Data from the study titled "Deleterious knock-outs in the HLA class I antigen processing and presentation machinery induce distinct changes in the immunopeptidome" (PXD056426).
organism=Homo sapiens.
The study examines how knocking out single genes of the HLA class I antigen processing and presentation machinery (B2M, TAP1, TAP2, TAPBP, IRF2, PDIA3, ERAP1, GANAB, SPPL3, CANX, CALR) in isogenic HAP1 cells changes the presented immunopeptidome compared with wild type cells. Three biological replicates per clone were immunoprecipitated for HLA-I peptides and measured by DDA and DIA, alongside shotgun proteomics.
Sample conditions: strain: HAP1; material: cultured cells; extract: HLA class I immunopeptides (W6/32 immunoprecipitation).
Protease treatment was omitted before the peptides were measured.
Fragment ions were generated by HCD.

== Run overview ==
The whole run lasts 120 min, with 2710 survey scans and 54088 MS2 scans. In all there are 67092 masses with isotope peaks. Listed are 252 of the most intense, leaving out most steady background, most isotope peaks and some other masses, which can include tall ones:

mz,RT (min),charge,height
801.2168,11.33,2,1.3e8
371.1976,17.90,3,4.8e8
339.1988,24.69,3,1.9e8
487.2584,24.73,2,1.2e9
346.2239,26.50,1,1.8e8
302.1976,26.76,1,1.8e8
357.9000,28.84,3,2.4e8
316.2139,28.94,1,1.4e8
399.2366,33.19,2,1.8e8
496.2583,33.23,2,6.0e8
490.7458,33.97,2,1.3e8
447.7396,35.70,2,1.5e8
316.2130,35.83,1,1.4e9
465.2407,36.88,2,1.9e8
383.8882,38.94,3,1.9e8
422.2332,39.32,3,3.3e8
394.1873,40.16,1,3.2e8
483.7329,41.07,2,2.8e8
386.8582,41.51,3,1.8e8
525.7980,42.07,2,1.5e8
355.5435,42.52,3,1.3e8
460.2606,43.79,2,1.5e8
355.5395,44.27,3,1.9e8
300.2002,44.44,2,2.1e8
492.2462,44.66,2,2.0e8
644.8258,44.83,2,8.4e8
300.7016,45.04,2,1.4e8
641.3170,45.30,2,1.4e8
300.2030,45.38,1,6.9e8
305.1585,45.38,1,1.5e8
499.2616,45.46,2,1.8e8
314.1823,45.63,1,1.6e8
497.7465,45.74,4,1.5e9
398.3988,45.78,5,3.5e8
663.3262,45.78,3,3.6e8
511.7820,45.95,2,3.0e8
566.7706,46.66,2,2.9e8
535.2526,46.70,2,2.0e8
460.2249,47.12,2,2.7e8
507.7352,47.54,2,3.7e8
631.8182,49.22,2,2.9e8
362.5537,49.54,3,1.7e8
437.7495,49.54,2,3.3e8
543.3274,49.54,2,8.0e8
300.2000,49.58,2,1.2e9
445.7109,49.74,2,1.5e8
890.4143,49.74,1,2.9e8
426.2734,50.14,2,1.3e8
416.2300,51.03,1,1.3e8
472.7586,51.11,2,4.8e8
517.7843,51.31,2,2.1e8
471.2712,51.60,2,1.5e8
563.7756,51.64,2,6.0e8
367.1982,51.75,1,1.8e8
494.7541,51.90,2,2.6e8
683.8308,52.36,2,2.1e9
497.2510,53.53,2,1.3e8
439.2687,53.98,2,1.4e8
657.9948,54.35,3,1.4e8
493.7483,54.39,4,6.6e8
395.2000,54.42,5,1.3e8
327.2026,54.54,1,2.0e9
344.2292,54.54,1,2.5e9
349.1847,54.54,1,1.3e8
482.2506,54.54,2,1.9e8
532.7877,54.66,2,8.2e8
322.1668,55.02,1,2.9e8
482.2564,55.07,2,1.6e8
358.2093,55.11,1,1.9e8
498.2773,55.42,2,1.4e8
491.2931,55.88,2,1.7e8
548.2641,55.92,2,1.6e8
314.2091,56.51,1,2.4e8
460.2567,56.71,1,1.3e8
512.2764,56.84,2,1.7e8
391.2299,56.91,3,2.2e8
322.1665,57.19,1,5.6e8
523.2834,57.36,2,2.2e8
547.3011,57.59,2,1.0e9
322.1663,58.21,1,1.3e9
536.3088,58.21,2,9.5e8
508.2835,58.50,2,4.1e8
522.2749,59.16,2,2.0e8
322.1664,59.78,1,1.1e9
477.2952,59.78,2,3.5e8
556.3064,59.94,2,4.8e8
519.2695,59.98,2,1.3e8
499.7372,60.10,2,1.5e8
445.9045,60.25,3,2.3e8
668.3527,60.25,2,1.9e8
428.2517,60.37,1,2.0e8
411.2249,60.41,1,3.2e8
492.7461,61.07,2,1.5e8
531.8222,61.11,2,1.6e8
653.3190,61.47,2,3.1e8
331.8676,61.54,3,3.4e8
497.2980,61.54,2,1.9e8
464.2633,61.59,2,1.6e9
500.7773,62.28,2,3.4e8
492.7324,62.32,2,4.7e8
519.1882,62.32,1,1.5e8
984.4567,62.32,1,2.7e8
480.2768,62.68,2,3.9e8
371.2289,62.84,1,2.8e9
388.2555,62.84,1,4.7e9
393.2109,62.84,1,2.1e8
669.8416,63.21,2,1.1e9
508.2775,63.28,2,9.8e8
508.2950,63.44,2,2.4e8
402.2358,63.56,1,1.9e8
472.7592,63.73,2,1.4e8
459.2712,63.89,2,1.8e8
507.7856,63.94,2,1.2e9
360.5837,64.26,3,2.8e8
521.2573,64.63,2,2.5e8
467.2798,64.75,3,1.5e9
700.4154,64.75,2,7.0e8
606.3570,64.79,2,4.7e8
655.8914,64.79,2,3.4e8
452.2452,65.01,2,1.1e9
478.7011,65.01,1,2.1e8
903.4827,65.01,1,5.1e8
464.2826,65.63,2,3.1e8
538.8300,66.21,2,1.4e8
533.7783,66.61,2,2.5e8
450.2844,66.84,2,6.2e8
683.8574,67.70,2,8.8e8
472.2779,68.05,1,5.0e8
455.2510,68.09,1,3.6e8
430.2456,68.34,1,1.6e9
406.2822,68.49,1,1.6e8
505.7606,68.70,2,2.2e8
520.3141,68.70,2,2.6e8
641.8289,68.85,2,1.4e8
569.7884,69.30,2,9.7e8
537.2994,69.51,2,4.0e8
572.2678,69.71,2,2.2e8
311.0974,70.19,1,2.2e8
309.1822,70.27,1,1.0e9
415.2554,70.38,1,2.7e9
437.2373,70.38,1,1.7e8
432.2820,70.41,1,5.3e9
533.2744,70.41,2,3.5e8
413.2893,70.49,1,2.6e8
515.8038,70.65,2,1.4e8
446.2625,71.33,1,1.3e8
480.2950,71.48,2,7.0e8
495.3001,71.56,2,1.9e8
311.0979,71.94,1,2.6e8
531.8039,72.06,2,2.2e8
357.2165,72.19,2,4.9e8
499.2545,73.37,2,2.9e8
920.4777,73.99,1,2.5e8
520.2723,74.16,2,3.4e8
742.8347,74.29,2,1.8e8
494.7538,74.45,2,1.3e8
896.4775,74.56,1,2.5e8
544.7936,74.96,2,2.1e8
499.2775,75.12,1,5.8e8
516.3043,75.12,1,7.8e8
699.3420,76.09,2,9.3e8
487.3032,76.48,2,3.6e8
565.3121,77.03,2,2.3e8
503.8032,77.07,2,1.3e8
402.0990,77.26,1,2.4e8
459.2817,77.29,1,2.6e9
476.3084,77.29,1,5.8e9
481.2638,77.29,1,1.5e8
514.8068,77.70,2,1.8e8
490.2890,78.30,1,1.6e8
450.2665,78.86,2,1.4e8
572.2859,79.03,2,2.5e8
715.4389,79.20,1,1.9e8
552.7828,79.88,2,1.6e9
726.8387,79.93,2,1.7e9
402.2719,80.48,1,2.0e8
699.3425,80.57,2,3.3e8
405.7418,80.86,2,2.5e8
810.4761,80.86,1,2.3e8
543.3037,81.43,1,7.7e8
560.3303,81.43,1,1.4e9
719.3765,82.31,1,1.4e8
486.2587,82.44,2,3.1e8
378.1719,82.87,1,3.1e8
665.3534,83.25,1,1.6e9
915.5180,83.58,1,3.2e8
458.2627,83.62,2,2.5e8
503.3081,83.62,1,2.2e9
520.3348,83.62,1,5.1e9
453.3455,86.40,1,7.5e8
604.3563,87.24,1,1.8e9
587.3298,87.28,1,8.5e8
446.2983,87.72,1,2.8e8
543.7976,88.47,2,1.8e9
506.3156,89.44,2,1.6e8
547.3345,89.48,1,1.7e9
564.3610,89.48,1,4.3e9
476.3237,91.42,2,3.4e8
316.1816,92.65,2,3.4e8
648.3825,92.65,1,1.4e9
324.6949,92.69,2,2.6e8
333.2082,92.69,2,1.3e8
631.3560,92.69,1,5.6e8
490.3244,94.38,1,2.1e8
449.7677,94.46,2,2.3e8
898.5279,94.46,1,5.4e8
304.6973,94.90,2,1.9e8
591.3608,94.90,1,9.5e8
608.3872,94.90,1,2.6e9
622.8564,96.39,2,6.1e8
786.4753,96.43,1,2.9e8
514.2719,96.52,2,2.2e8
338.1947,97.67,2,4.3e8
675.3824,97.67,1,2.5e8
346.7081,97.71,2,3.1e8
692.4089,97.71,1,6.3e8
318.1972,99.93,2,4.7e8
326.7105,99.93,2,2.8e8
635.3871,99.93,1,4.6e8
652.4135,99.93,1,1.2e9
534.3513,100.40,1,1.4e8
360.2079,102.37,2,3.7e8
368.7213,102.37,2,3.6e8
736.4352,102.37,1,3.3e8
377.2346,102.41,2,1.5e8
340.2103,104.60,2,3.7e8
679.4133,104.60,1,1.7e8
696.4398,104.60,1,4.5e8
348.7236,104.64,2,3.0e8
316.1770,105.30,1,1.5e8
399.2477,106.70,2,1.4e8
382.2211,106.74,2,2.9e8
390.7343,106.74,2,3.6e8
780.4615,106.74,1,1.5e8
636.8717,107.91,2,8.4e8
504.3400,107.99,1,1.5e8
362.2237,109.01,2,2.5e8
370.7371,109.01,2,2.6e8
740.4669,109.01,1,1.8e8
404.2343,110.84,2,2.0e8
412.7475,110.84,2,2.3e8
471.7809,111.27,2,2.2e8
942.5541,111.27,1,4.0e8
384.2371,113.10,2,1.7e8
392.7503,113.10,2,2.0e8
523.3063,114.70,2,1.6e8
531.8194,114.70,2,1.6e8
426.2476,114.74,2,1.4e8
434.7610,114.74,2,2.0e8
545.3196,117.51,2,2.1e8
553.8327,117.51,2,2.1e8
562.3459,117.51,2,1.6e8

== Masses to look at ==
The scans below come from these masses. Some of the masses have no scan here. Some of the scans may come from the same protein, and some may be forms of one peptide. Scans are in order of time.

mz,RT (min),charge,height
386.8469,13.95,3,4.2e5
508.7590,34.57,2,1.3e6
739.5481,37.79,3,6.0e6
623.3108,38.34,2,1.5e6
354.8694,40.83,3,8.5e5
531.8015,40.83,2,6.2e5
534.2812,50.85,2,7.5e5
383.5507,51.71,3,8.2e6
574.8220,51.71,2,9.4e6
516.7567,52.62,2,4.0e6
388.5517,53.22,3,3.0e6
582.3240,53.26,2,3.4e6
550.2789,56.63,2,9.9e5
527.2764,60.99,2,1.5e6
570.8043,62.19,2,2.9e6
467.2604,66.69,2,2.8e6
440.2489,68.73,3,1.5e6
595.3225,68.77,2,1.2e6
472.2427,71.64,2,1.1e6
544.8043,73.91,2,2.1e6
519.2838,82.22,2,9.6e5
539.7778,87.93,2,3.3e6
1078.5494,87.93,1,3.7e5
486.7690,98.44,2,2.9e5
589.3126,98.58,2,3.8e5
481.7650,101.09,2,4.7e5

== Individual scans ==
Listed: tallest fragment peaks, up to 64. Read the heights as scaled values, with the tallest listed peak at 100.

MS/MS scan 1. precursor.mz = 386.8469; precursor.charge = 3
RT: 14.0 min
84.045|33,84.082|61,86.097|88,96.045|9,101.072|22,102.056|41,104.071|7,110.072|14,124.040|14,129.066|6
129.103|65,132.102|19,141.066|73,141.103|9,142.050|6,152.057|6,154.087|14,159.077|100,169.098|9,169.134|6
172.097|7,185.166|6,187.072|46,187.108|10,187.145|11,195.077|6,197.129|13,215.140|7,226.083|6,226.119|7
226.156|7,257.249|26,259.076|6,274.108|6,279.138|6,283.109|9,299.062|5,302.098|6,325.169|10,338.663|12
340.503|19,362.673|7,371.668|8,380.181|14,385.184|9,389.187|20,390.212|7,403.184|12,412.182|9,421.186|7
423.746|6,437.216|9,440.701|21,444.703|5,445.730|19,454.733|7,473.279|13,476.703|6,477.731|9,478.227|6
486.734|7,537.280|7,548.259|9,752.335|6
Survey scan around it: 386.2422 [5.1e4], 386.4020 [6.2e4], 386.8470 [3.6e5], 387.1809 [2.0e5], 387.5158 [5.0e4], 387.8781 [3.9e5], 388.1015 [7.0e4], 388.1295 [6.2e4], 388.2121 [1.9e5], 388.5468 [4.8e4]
Match: GEENKGHQM[Oxidation]L
Reliability: 0.90
From: Calcium homeostasis endoplasmic reticulum protein (CHERP, Q8IWX8)
Ions assigned: 132.102 y1, 279.138 y2, 486.734 y8 2+, 187.072 b2, 752.335 b7, 440.701 b8 2+, 215.140 y2-CH4SO, 389.187 y3-H2O, 537.280 y5-CH4SO, 454.733 y8-CH4SO 2+, 477.731 y8-H2O 2+, 159.077 a2, 84.045 imm E-H2O, 84.082 imm K-NH3, 86.097 imm L/I, 101.072 imm Q, 102.056 imm E, 110.072 imm H

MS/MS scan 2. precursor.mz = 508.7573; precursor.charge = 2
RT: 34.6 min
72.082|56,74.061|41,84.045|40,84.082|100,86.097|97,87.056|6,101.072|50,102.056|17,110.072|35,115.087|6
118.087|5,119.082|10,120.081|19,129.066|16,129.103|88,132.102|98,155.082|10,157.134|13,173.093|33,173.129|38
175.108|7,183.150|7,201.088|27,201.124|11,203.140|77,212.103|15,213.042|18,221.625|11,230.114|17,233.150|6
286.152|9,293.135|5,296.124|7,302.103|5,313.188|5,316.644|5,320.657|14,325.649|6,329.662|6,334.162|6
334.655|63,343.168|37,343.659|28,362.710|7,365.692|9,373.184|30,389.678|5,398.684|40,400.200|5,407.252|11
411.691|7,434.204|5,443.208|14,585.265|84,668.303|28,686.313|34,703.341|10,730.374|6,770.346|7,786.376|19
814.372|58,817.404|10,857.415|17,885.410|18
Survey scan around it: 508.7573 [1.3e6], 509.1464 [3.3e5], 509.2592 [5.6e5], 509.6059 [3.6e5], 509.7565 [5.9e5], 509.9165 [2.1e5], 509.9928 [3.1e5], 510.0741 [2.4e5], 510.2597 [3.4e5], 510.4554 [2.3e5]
Match: RESPDTQAL
Reliability: 0.99
From: Transmembrane protein 44 (TMEM44, Q2T9K0)
Ions assigned: 132.102 y1, 203.140 y2, 286.152 b2, 373.184 b3, 585.265 b5, 293.135 b5 2+, 686.313 b6, 343.659 b6 2+, 814.372 b7, 885.410 b8, 443.208 b8 2+, 313.188 y3-H2O, 668.303 b6-H2O, 334.655 b6-H2O 2+, 398.684 b7-H2O 2+, 434.204 b8-H2O 2+, 786.376 a7, 857.415 a8, 212.103 internal TQ-H2O, 230.114 internal TQ, 74.061 imm T, 84.045 imm E-H2O, 86.097 imm L/I, 101.072 imm Q, 102.056 imm E

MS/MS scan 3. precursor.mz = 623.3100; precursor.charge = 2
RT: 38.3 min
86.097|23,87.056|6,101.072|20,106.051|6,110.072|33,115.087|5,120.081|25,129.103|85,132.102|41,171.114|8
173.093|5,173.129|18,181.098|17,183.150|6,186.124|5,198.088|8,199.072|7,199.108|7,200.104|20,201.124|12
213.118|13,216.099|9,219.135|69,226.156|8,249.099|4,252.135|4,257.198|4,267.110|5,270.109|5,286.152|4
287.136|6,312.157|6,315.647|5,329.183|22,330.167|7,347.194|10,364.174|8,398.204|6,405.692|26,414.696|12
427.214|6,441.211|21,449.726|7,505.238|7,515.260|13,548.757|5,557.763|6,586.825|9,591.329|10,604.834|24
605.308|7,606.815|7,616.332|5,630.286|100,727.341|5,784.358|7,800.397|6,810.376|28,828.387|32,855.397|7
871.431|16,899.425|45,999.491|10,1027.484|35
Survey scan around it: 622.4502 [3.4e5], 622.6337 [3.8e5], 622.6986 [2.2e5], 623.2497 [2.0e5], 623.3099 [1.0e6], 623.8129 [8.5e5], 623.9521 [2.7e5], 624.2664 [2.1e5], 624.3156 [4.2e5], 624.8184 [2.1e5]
Match: RETQDPTAQSL
Reliability: 0.99
From: von Willebrand factor A domain-containing protein 8 (VWA8, A3KMH1)
Ions assigned: 132.102 y1, 219.135 y2, 347.194 y3, 616.332 y6, 286.152 b2, 515.260 b4, 630.286 b5, 315.647 b5 2+, 727.341 b6, 364.174 b6 2+, 828.387 b7, 414.696 b7 2+, 899.425 b8, 1027.484 b9, 557.763 b10 2+, 201.124 y2-H2O, 329.183 y3-H2O, 330.167 y3-NH3, 810.376 b7-H2O, 405.692 b7-H2O 2+, 441.211 b8-H2O 2+, 505.238 b9-H2O 2+, 548.757 b10-H2O 2+, 800.397 a7, 871.431 a8, 999.491 a9, 171.114 internal PT-CO, 173.093 internal TA, 181.098 internal PT-H2O, 198.088 internal QS-H2O, 199.108 internal PT, 200.104 internal AQ, 216.099 internal QS, 287.136 internal AQS, 398.204 internal PTAQ, 86.097 imm L/I, 101.072 imm Q

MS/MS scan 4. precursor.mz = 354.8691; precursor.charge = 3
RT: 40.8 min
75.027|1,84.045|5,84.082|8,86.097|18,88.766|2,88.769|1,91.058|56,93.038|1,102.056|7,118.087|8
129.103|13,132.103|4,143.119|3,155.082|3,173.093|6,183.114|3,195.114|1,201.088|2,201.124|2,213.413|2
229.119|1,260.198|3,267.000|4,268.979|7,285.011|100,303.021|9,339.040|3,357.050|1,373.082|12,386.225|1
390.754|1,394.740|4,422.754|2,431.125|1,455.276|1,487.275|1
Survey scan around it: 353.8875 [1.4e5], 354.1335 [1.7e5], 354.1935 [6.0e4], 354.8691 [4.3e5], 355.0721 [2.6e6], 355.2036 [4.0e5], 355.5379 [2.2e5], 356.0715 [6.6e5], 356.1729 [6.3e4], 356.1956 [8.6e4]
Match: KLM[Oxidation]EKGIEV
Reliability: 0.90
From: Glutathione S-transferase C-terminal domain-containing protein (GSTCD, Q8NEC7)
Ions assigned: 118.087 y1, 195.114 b3 2+, 229.119 y2-H2O, 84.045 imm E-H2O, 84.082 imm K-NH3, 86.097 imm L/I, 102.056 imm E

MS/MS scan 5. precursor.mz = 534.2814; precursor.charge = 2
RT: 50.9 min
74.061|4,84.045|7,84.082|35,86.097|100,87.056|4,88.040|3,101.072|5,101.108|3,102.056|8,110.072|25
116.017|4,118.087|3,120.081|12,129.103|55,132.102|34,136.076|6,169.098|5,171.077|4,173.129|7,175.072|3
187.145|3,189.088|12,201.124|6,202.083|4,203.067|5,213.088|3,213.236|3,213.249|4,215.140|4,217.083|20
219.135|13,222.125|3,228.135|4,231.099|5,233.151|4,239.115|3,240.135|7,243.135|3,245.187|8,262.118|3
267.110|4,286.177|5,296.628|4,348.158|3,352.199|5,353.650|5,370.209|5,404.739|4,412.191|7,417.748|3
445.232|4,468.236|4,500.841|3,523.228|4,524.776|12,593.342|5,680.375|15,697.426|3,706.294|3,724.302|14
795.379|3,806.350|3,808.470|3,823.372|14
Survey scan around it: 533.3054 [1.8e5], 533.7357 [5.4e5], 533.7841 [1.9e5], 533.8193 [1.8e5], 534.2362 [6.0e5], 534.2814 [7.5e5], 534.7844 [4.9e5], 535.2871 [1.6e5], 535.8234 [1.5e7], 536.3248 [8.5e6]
Match: HEQQSNVIL
Reliability: 0.99
From: von Willebrand factor A domain-containing protein 8 (VWA8, A3KMH1)
Ions assigned: 132.102 y1, 245.187 y2, 267.110 b2, 523.228 b4, 262.118 b4 2+, 724.302 b6, 823.372 b7, 412.191 b7 2+, 296.628 b5-H2O 2+, 706.294 b6-H2O, 353.650 b6-H2O 2+, 806.350 b7-NH3, 239.115 a2, 795.379 a7, 202.083 internal SN, 84.045 imm E-H2O, 86.097 imm L/I, 87.056 imm N, 101.072 imm Q, 102.056 imm E, 110.072 imm H

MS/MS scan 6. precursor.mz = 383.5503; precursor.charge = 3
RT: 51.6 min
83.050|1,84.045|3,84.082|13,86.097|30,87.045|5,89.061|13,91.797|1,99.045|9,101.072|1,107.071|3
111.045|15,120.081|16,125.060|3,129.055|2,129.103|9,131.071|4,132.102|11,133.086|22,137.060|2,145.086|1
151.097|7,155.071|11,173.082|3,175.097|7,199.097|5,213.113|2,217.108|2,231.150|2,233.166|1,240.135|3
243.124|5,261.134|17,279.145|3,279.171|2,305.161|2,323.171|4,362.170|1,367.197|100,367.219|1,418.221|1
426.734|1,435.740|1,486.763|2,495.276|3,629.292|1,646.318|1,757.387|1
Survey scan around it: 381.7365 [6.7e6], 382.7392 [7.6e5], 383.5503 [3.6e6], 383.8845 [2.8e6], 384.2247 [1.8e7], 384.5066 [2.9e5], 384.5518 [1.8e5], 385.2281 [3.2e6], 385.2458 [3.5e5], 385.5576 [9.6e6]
Match: KEENQKIFL
Reliability: 0.99
From: Tubby-related protein 3 (TULP3, O75386)
Ions assigned: 132.102 y1, 279.171 y2, 629.292 b5, 757.387 b6, 435.740 b7 2+, 240.135 b2-H2O, 426.734 b7-H2O 2+, 84.045 imm E-H2O, 84.082 imm K-NH3, 86.097 imm L/I, 101.072 imm Q, 120.081 imm F

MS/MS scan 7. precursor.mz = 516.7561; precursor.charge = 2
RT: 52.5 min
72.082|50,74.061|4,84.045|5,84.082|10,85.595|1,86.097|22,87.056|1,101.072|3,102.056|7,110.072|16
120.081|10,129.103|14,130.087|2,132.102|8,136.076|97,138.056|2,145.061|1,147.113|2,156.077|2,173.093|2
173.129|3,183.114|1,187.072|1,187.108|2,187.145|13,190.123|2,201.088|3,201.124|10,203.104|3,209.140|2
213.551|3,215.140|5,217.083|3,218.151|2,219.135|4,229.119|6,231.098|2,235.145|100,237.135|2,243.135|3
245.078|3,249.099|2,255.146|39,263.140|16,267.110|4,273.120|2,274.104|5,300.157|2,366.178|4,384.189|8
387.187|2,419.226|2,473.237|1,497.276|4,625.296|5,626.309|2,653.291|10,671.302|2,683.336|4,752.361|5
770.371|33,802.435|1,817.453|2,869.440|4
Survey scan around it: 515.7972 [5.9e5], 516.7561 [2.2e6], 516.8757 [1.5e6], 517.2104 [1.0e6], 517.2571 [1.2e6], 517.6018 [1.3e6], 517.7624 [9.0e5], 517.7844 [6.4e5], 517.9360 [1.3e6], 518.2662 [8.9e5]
Match: YVSGELEHV
Reliability: 0.99
From: ATP-dependent 6-phosphofructokinase, liver type (PFKL, P17858)
Ions assigned: 255.146 y2, 384.189 y3, 497.276 y4, 683.336 y6, 770.371 y7, 869.440 y8, 263.140 b2, 237.135 y2-H2O, 366.178 y3-H2O, 752.361 y7-H2O, 235.145 a2, 145.061 internal SG, 187.072 internal GE, 187.108 internal VS, 215.140 internal EL-CO, 243.135 internal EL, 249.099 internal EH-H2O, 267.110 internal EH, 274.104 internal SGE, 300.157 internal GEL, 387.187 internal SGEL, 72.082 imm V, 84.045 imm E-H2O, 86.097 imm L/I, 102.056 imm E, 110.072 imm H, 136.076 imm Y

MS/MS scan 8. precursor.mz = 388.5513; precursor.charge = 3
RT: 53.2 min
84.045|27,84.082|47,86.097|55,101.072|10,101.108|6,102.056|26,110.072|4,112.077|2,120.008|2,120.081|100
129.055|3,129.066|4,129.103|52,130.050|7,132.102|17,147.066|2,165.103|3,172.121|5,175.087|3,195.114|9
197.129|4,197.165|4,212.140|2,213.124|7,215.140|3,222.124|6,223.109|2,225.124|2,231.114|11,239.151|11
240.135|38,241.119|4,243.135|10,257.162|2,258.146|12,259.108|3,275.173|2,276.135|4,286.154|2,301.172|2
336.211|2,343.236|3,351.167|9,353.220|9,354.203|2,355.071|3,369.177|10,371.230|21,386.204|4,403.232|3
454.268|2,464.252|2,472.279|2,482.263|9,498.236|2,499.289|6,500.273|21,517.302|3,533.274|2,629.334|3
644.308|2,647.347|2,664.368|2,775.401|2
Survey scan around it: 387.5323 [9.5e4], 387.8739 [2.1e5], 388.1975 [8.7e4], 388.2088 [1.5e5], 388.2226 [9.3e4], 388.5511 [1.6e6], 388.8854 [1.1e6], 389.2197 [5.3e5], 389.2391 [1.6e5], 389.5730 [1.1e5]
Match: KEIEFQKEL
Reliability: 0.99
From: Centromere-associated protein E (CENPE, Q02224)
Ions assigned: 132.102 y1, 517.302 y4, 664.368 y5, 258.146 b2, 371.230 b3, 500.273 b4, 647.347 b5, 775.401 b6, 243.135 y2-H2O, 499.289 y4-H2O, 240.135 b2-H2O, 241.119 b2-NH3, 353.220 b3-H2O, 354.203 b3-NH3, 482.263 b4-H2O, 629.334 b5-H2O, 101.108 a1, 343.236 a3, 472.279 a4, 257.162 internal QK, 276.135 internal FQ, 386.204 internal QKE, 533.274 internal EFQK, 84.045 imm E-H2O, 84.082 imm K-NH3, 86.097 imm L/I, 101.072 imm Q, 102.056 imm E, 120.081 imm F

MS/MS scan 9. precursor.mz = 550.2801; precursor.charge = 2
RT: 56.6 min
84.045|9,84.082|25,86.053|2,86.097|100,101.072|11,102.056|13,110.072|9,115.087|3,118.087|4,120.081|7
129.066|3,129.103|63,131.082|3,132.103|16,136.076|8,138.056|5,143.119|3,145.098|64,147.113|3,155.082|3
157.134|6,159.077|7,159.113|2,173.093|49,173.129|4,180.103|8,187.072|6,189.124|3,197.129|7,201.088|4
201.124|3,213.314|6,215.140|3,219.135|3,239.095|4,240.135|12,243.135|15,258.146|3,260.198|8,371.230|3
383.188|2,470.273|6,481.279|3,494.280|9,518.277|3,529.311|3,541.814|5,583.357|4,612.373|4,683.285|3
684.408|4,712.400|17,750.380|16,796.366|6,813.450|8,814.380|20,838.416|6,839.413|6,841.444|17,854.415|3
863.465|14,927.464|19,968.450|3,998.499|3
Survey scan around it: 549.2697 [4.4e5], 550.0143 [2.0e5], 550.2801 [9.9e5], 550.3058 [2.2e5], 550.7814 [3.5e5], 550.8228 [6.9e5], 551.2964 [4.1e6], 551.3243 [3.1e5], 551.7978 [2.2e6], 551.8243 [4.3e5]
Match: TAISRYM[Oxidation]EL
Reliability: 0.99
From: Transmembrane protein 44 (TMEM44, Q2T9K0)
Ions assigned: 132.103 y1, 814.380 y6, 927.464 y7, 998.499 y8, 173.093 b2, 529.311 b5, 839.413 b7, 968.450 b8, 243.135 y2-H2O, 750.380 y6-CH4SO, 796.366 y6-H2O, 863.465 y7-CH4SO, 155.082 b2-H2O, 145.098 a2, 518.277 parent-CH4SO 2+, 173.129 internal IS-CO, 201.124 internal IS, 84.045 imm E-H2O, 86.097 imm L/I, 102.056 imm E, 136.076 imm Y

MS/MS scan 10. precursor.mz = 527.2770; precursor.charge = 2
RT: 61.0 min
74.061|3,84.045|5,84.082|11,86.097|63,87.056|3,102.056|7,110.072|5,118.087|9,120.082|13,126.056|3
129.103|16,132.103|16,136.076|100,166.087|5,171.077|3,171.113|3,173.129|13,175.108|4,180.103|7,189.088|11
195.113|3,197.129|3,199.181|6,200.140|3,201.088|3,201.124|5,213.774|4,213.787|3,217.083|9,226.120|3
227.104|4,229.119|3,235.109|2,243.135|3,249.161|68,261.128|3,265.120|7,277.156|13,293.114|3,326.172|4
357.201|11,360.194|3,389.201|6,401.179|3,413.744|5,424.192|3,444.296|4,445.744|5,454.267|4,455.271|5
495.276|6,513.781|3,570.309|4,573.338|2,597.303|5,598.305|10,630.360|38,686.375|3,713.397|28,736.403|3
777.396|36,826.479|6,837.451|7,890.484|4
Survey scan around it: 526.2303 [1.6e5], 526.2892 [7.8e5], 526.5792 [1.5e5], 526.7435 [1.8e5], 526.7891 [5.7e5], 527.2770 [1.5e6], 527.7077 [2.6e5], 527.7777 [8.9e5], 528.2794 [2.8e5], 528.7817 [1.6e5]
Match: YLM[Oxidation]GERLGV
Reliability: 0.99
From: L-lactate dehydrogenase A chain (LDHA, P00338)
Ions assigned: 118.087 y1, 175.108 y2, 444.296 y4, 573.338 y5, 630.360 y6, 777.396 y7, 389.201 y7 2+, 890.484 y8, 445.744 y8 2+, 277.156 b2, 424.192 b3, 713.397 y7-CH4SO, 357.201 y7-CH4SO 2+, 826.479 y8-CH4SO, 413.744 y8-CH4SO 2+, 360.194 b3-CH4SO, 249.161 a2, 495.276 parent-CH4SO 2+, 171.113 internal LG, 261.128 internal LM[Oxidation], 84.045 imm E-H2O, 86.097 imm L/I, 102.056 imm E, 136.076 imm Y

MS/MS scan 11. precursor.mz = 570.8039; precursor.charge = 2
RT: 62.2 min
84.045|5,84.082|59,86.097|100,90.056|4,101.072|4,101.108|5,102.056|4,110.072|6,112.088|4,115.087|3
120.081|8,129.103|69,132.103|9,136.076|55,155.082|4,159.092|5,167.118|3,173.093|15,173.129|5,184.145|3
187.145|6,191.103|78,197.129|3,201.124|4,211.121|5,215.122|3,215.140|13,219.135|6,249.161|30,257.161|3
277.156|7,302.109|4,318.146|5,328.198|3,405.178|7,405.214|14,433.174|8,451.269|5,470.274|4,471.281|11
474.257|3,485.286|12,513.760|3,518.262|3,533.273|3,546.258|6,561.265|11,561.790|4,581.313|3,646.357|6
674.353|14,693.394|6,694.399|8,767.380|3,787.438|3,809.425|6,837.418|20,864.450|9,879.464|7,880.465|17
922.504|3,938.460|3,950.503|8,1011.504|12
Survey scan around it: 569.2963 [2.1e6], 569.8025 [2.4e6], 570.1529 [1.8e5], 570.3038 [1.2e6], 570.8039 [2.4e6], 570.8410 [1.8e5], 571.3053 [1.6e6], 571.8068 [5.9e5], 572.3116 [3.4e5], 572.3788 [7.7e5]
Match: YLKDGPYITA
Reliability: 0.99
From: Pre-mRNA-processing-splicing factor 8 (PRPF8, Q6P2Q9)
Ions assigned: 90.056 y1, 191.103 y2, 864.450 y8, 277.156 b2, 674.353 b6, 837.418 b7, 950.503 b8, 173.093 y2-H2O, 249.161 a2, 646.357 a6, 809.425 a7, 922.504 a8, 155.082 internal GP, 187.145 internal IT-CO, 197.129 internal IT-H2O, 215.140 internal IT, 318.146 internal GPY, 433.174 internal DGPY, 84.082 imm K-NH3, 86.097 imm L/I, 101.108 imm K, 136.076 imm Y

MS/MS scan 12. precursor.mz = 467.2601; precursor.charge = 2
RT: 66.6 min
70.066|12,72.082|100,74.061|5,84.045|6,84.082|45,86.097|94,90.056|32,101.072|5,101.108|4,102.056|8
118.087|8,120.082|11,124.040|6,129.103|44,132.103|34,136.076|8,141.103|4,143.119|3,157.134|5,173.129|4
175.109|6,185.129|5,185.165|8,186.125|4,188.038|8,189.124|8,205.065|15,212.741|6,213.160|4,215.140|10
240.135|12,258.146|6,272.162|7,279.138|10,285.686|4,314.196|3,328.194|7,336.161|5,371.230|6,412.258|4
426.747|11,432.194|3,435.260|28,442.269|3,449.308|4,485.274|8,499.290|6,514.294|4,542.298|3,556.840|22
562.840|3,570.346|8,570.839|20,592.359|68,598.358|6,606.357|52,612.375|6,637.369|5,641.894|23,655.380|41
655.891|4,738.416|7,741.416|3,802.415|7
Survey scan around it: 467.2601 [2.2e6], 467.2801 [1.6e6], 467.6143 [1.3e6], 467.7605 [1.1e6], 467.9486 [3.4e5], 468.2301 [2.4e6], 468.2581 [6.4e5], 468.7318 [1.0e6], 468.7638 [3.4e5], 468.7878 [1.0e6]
Match: KELGGLGM[Oxidation]L
Reliability: 0.99
From: Pre-mRNA-processing-splicing factor 8 (PRPF8, Q6P2Q9)
Ions assigned: 132.103 y1, 279.138 y2, 336.161 y3, 258.146 b2, 371.230 b3, 485.274 b5, 598.358 b6, 655.380 b7, 328.194 b7 2+, 802.415 b8, 215.140 y2-CH4SO, 272.162 y3-CH4SO, 442.269 y5-CH4SO, 499.290 y6-CH4SO, 612.375 y7-CH4SO, 741.416 y8-CH4SO, 240.135 b2-H2O, 637.369 b7-H2O, 738.416 b8-CH4SO, 101.108 a1, 435.260 parent-CH4SO 2+, 84.045 imm E-H2O, 84.082 imm K-NH3, 86.097 imm L/I, 102.056 imm E

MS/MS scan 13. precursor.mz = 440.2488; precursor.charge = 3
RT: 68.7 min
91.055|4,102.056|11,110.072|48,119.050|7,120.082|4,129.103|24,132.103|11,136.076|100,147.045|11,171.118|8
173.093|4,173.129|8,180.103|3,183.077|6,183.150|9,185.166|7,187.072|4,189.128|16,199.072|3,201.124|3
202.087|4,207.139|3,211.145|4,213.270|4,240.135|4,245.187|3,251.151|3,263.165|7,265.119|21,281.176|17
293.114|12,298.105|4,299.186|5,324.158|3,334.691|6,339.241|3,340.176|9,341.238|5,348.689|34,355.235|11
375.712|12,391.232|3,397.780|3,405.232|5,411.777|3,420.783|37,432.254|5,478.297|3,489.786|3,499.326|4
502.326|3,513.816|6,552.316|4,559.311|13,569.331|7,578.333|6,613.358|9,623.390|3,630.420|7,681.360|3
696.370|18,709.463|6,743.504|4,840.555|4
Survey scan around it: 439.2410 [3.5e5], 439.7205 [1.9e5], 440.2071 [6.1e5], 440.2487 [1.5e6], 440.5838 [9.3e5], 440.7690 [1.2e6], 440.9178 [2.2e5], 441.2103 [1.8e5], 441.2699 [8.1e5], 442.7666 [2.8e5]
Match: YEADPLKKELL
Reliability: 0.99
From: Glutathione S-transferase C-terminal domain-containing protein (GSTCD, Q8NEC7)
Ions assigned: 132.103 y1, 245.187 y2, 502.326 y4, 630.420 y5, 743.504 y6, 840.555 y7, 420.783 y7 2+, 478.297 y8 2+, 513.816 y9 2+, 578.333 y10 2+, 293.114 b2, 411.777 y7-H2O 2+, 569.331 y10-H2O 2+, 265.119 a2, 339.241 internal PLK, 499.326 internal LKKE, 709.463 internal PLKKEL, 102.056 imm E, 136.076 imm Y

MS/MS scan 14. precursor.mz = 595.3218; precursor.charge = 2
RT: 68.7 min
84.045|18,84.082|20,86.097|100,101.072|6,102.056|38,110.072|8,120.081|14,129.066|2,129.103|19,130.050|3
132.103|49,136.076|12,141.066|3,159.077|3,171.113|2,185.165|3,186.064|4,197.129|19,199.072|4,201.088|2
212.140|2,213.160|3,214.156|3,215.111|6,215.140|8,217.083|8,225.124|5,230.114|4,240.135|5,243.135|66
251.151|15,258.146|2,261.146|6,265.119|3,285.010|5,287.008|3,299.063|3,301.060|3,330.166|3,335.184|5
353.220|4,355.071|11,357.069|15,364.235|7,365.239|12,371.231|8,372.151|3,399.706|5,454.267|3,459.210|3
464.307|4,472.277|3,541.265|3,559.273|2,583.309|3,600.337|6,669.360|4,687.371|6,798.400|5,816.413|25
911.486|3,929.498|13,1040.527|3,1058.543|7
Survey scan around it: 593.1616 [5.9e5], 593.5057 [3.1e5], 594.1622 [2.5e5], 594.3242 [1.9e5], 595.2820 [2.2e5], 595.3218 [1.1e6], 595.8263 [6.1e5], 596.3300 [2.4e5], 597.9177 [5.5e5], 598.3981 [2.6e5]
Match: KELTQSELEL
Reliability: 0.99
From: Cyclin-D1-binding protein 1 (CCNDBP1, O95273)
Ions assigned: 132.103 y1, 261.146 y2, 258.146 b2, 371.231 b3, 472.277 b4, 600.337 b5, 687.371 b6, 816.413 b7, 929.498 b8, 1058.543 b9, 243.135 y2-H2O, 240.135 b2-H2O, 353.220 b3-H2O, 454.267 b4-H2O, 583.309 b5-NH3, 669.360 b6-H2O, 335.184 b6-H2O 2+, 798.400 b7-H2O, 399.706 b7-H2O 2+, 911.486 b8-H2O, 1040.527 b9-H2O, 197.129 internal LT-H2O, 199.072 internal SE-H2O, 215.140 internal LT, 217.083 internal SE, 230.114 internal TQ, 330.166 internal SEL, 459.210 internal SELE, 84.045 imm E-H2O, 84.082 imm K-NH3, 86.097 imm L/I, 101.072 imm Q, 102.056 imm E

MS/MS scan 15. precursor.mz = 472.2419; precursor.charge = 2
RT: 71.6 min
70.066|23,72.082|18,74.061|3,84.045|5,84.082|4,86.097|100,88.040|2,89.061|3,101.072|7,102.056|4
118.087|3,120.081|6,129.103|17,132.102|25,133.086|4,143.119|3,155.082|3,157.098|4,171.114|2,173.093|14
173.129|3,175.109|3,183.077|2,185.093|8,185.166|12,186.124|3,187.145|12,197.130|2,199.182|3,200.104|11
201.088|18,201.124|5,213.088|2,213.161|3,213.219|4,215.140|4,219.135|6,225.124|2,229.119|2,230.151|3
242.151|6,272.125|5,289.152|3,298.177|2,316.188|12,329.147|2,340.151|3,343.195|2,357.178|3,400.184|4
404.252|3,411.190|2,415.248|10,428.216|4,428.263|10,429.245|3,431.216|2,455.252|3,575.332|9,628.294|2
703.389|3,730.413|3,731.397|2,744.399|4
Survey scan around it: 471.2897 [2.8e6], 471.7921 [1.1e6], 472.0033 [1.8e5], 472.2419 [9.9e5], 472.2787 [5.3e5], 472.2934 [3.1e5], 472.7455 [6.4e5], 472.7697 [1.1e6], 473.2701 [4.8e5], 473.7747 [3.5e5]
Match: AEAQLDPSL
Reliability: 0.99
From: Zinc finger protein 584 (ZNF584, Q8IVC4)
Ions assigned: 132.102 y1, 219.135 y2, 316.188 y3, 431.216 y4, 201.088 b2, 272.125 b3, 400.184 b4, 628.294 b6, 201.124 y2-H2O, 298.177 y3-H2O, 183.077 b2-H2O, 173.093 a2, 157.098 internal PS-CO, 185.093 internal PS, 200.104 internal AQ, 213.088 internal DP, 229.119 internal LD, 242.151 internal QL, 329.147 internal EAQ, 357.178 internal QLD, 428.216 internal AQLD, 70.066 imm P, 84.045 imm E-H2O, 86.097 imm L/I, 88.040 imm D, 101.072 imm Q, 102.056 imm E

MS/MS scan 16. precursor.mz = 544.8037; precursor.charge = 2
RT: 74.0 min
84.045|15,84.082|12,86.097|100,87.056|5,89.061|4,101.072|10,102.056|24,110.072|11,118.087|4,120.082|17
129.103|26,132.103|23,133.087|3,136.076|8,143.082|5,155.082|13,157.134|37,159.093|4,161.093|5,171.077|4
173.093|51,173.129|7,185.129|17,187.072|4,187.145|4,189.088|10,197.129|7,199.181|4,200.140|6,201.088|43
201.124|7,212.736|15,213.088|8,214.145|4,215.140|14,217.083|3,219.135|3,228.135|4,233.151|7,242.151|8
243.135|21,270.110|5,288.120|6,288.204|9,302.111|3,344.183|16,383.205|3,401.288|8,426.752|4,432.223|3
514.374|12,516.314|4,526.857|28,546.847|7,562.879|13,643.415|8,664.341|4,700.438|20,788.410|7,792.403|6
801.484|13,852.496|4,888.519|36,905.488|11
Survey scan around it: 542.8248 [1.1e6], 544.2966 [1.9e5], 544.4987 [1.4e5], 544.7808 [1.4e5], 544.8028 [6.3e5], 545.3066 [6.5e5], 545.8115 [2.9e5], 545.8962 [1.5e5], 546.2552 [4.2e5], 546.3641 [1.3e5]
Match: AESTGEIIRL
Reliability: 0.99
From: Centrosomal protein of 95 kDa (CEP95, Q96GE4)
Ions assigned: 132.103 y1, 288.204 y2, 401.288 y3, 514.374 y4, 643.415 y5, 700.438 y6, 801.484 y7, 888.519 y8, 201.088 b2, 288.120 b3, 270.110 b3-H2O, 173.093 a2, 161.093 internal ST-CO, 171.077 internal ST-H2O, 187.072 internal GE, 189.088 internal ST, 215.140 internal EI-CO, 217.083 internal ES, 243.135 internal EI, 84.045 imm E-H2O, 86.097 imm L/I, 102.056 imm E

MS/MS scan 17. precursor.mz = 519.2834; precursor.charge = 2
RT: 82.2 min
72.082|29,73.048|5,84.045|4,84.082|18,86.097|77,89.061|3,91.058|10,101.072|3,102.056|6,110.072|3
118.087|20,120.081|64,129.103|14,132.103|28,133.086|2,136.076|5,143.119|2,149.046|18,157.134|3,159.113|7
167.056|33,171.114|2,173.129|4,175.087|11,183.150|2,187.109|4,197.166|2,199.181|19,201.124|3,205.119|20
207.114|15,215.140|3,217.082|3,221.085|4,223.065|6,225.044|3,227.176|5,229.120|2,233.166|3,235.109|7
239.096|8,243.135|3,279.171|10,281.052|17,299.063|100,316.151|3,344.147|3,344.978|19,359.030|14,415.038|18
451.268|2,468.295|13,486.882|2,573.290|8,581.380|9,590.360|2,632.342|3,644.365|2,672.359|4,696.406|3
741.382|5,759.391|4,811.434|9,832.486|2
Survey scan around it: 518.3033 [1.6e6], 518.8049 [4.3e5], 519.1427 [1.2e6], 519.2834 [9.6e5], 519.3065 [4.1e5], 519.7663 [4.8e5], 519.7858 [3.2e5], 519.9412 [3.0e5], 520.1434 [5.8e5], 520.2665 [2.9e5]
Match: KESEVVSFL
Reliability: 0.99
From: Teneurin-4 (TENM4, Q6N022)
Ions assigned: 132.103 y1, 279.171 y2, 573.290 b5, 672.359 b6, 759.391 b7, 741.382 b7-H2O, 644.365 a6, 316.151 internal SEV, 72.082 imm V, 84.045 imm E-H2O, 84.082 imm K-NH3, 86.097 imm L/I, 102.056 imm E, 120.081 imm F

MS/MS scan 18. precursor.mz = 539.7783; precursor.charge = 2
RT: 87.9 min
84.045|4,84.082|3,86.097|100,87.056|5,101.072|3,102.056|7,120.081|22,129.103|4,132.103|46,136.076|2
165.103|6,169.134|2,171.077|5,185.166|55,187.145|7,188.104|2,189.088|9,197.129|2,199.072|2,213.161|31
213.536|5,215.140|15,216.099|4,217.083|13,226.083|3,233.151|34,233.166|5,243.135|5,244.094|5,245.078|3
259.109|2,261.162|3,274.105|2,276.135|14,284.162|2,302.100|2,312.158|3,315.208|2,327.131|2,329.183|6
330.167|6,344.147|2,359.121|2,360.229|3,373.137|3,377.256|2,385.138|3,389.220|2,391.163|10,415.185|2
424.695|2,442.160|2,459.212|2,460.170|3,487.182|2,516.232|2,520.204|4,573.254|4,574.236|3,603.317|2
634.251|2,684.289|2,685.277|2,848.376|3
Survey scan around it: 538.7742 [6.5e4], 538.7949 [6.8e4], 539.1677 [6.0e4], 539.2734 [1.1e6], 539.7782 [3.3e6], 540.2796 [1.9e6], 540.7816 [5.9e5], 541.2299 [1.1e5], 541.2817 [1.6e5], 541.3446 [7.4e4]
Match: VLFQDENTL
Reliability: 0.98
From: Denticleless protein homolog (DTL, Q9NZJ0)
Ions assigned: 132.103 y1, 233.151 y2, 213.161 b2, 360.229 b3, 603.317 b5, 215.140 y2-H2O, 329.183 y3-H2O, 330.167 y3-NH3, 459.212 y4-NH3, 573.254 y5-H2O, 574.236 y5-NH3, 848.376 y7-H2O, 185.166 a2, 188.104 internal NT-CO, 216.099 internal NT, 217.083 internal DE-CO, 233.166 internal LF-CO, 244.094 internal QD, 245.078 internal DE, 261.162 internal LF, 276.135 internal FQ, 359.121 internal DEN, 373.137 internal QDE, 389.220 internal LFQ, 391.163 internal FQD, 460.170 internal DENT, 487.182 internal QDEN, 520.204 internal FQDE, 84.045 imm E-H2O, 86.097 imm L/I, 87.056 imm N, 101.072 imm Q, 102.056 imm E, 120.081 imm F

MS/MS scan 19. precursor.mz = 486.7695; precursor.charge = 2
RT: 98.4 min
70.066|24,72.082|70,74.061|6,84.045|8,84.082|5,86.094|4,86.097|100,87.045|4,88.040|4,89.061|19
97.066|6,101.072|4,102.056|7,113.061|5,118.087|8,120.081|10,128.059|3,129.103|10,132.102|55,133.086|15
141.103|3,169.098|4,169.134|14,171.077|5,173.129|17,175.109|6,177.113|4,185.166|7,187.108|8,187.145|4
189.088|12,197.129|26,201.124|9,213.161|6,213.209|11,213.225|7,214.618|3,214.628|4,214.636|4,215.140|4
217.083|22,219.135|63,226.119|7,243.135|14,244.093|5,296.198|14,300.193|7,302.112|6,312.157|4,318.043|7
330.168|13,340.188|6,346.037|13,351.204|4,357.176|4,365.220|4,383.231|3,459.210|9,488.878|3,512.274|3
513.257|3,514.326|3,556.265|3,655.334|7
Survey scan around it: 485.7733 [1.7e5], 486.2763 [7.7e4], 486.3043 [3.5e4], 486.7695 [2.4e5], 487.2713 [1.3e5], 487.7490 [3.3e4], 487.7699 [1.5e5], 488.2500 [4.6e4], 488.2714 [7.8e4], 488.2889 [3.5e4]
Match: SELEPVVSL
Reliability: 0.99
From: Putative E3 ubiquitin-protein ligase UBR7 (UBR7, Q8N806)
Ions assigned: 132.102 y1, 219.135 y2, 514.326 y5, 217.083 b2, 330.168 b3, 459.210 b4, 556.265 b5, 655.334 b6, 201.124 y2-H2O, 300.193 y3-H2O, 312.157 b3-H2O, 189.088 a2, 169.098 internal VS-H2O, 169.134 internal PV-CO, 187.108 internal VS, 197.129 internal PV, 215.140 internal EL-CO, 243.135 internal EL, 296.198 internal PVV, 340.188 internal LEP, 383.231 internal PVVS, 70.066 imm P, 72.082 imm V, 84.045 imm E-H2O, 86.097 imm L/I, 102.056 imm E

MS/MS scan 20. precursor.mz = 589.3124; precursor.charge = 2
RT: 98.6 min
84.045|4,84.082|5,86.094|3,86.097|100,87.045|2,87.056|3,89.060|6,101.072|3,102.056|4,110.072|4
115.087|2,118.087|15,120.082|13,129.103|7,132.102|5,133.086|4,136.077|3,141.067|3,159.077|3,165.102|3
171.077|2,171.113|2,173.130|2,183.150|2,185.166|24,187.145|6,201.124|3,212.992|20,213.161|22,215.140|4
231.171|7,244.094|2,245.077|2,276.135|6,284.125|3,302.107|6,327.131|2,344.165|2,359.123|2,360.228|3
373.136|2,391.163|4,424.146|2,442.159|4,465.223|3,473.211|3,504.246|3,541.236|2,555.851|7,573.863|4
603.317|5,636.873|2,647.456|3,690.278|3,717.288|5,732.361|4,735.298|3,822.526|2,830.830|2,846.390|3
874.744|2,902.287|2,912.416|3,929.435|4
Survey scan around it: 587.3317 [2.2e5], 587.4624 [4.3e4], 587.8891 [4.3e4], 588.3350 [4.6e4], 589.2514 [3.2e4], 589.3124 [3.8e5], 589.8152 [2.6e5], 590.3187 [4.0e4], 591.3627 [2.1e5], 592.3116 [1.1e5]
Relative to scan 18, the neutral mass is about 99.07 Da heavier. Recurring here: scan 18's b2, b3 and b5. Moved by the same mass: scan 18's y1 to 231.171 (y2 here).
Match: VLFQDENTLV
Reliability: 0.99
From: Denticleless protein homolog (DTL, Q9NZJ0)
Ions assigned: 118.087 y1, 231.171 y2, 213.161 b2, 360.228 b3, 603.317 b5, 732.361 b6, 929.435 b8-H2O, 185.166 a2, 187.145 internal TL-CO, 215.140 internal TL, 244.094 internal QD, 245.077 internal DE, 276.135 internal FQ, 359.123 internal DEN, 373.136 internal QDE, 391.163 internal FQD, 504.246 internal LFQD, 84.045 imm E-H2O, 86.097 imm L/I, 87.056 imm N, 101.072 imm Q, 102.056 imm E, 120.082 imm F

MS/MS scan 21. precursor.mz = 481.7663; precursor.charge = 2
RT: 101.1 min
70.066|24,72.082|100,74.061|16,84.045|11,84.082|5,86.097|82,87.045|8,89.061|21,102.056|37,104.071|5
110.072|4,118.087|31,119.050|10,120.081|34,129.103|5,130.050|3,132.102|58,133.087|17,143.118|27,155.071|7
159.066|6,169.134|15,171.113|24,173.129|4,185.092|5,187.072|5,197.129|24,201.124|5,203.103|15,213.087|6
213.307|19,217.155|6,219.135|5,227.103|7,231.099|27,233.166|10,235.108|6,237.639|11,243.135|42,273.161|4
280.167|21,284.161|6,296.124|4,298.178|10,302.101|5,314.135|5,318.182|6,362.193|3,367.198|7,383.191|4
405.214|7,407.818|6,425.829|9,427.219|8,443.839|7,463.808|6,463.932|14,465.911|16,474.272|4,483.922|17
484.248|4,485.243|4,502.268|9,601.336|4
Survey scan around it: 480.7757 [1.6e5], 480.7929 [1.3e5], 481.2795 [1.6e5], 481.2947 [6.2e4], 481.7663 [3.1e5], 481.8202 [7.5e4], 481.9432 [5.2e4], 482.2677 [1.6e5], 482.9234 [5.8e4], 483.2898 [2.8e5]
Match: VAFSPVTEL
Reliability: 0.98
From: ATP-dependent 6-phosphofructokinase, liver type (PFKL, P17858)
Ions assigned: 132.102 y1, 362.193 y3, 171.113 b2, 318.182 b3, 405.214 b4, 502.268 b5, 601.336 b6, 243.135 y2-H2O, 143.118 a2, 474.272 a5, 169.134 internal PV-CO, 173.129 internal VT-CO, 185.092 internal SP, 197.129 internal PV, 201.124 internal VT, 203.103 internal TE-CO, 213.087 internal TE-H2O, 231.099 internal TE, 235.108 internal FS, 280.167 internal PVT-H2O, 284.161 internal SPV, 298.178 internal PVT, 427.219 internal PVTE, 70.066 imm P, 72.082 imm V, 74.061 imm T, 84.045 imm E-H2O, 86.097 imm L/I, 102.056 imm E, 120.081 imm F

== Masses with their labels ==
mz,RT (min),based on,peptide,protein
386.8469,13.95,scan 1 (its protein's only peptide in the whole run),GEENKGHQM[Oxidation]L,CHERP (rests on one peptide)
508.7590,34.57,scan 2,RESPDTQAL,TMEM44
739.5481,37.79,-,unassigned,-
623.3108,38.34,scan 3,RETQDPTAQSL,VWA8
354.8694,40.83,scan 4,KLM[Oxidation]EKGIEV,GSTCD
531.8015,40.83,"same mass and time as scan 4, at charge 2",KLM[Oxidation]EKGIEV,GSTCD
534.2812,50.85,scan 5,HEQQSNVIL,VWA8
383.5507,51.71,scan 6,KEENQKIFL,TULP3
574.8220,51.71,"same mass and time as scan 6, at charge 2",KEENQKIFL,TULP3
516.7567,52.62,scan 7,YVSGELEHV,PFKL
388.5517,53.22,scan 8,KEIEFQKEL,CENPE
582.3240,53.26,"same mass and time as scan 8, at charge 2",KEIEFQKEL,CENPE
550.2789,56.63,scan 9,TAISRYM[Oxidation]EL,TMEM44
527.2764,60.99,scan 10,YLM[Oxidation]GERLGV,LDHA
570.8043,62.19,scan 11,YLKDGPYITA,PRPF8
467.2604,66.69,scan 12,KELGGLGM[Oxidation]L,PRPF8
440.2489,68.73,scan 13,YEADPLKKELL,GSTCD
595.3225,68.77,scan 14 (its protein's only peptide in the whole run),KELTQSELEL,CCNDBP1 (rests on one peptide)
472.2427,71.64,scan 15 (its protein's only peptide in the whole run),AEAQLDPSL,ZNF584 (rests on one peptide)
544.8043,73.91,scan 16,AESTGEIIRL,CEP95
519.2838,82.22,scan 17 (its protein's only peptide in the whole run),KESEVVSFL,TENM4 (rests on one peptide)
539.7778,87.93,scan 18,VLFQDENTL,DTL
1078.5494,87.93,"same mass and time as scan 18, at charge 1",VLFQDENTL,DTL
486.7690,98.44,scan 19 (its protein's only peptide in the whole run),SELEPVVSL,UBR7 (rests on one peptide)
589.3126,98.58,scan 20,VLFQDENTLV,DTL
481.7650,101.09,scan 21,VAFSPVTEL,PFKL

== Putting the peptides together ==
- Scans 2 and 9: 2 peptides of Transmembrane protein 44 (TMEM44, Q2T9K0). These scans cover residues 331-339 and 371-379 of its 475 residues.
- Scans 3 and 5: 2 peptides of von Willebrand factor A domain-containing protein 8 (VWA8, A3KMH1). These scans cover residues 643-653 and 1185-1193 of its 1905 residues.
- Scans 4 and 13: 2 peptides of Glutathione S-transferase C-terminal domain-containing protein (GSTCD, Q8NEC7). These scans cover residues 117-127 and 380-388 of its 633 residues.
- Scans 7 and 21: 2 peptides of ATP-dependent 6-phosphofructokinase, liver type (PFKL, P17858). These scans cover residues 717-725 and 761-769 of its 780 residues.
- Scans 11 and 12: 2 peptides of Pre-mRNA-processing-splicing factor 8 (PRPF8, Q6P2Q9). These scans cover residues 794-803 and 1320-1328 of its 2335 residues.
- Scans 18 and 20: 2 peptides of Denticleless protein homolog (DTL, Q9NZJ0). These scans cover residues 222-231 of its 730 residues.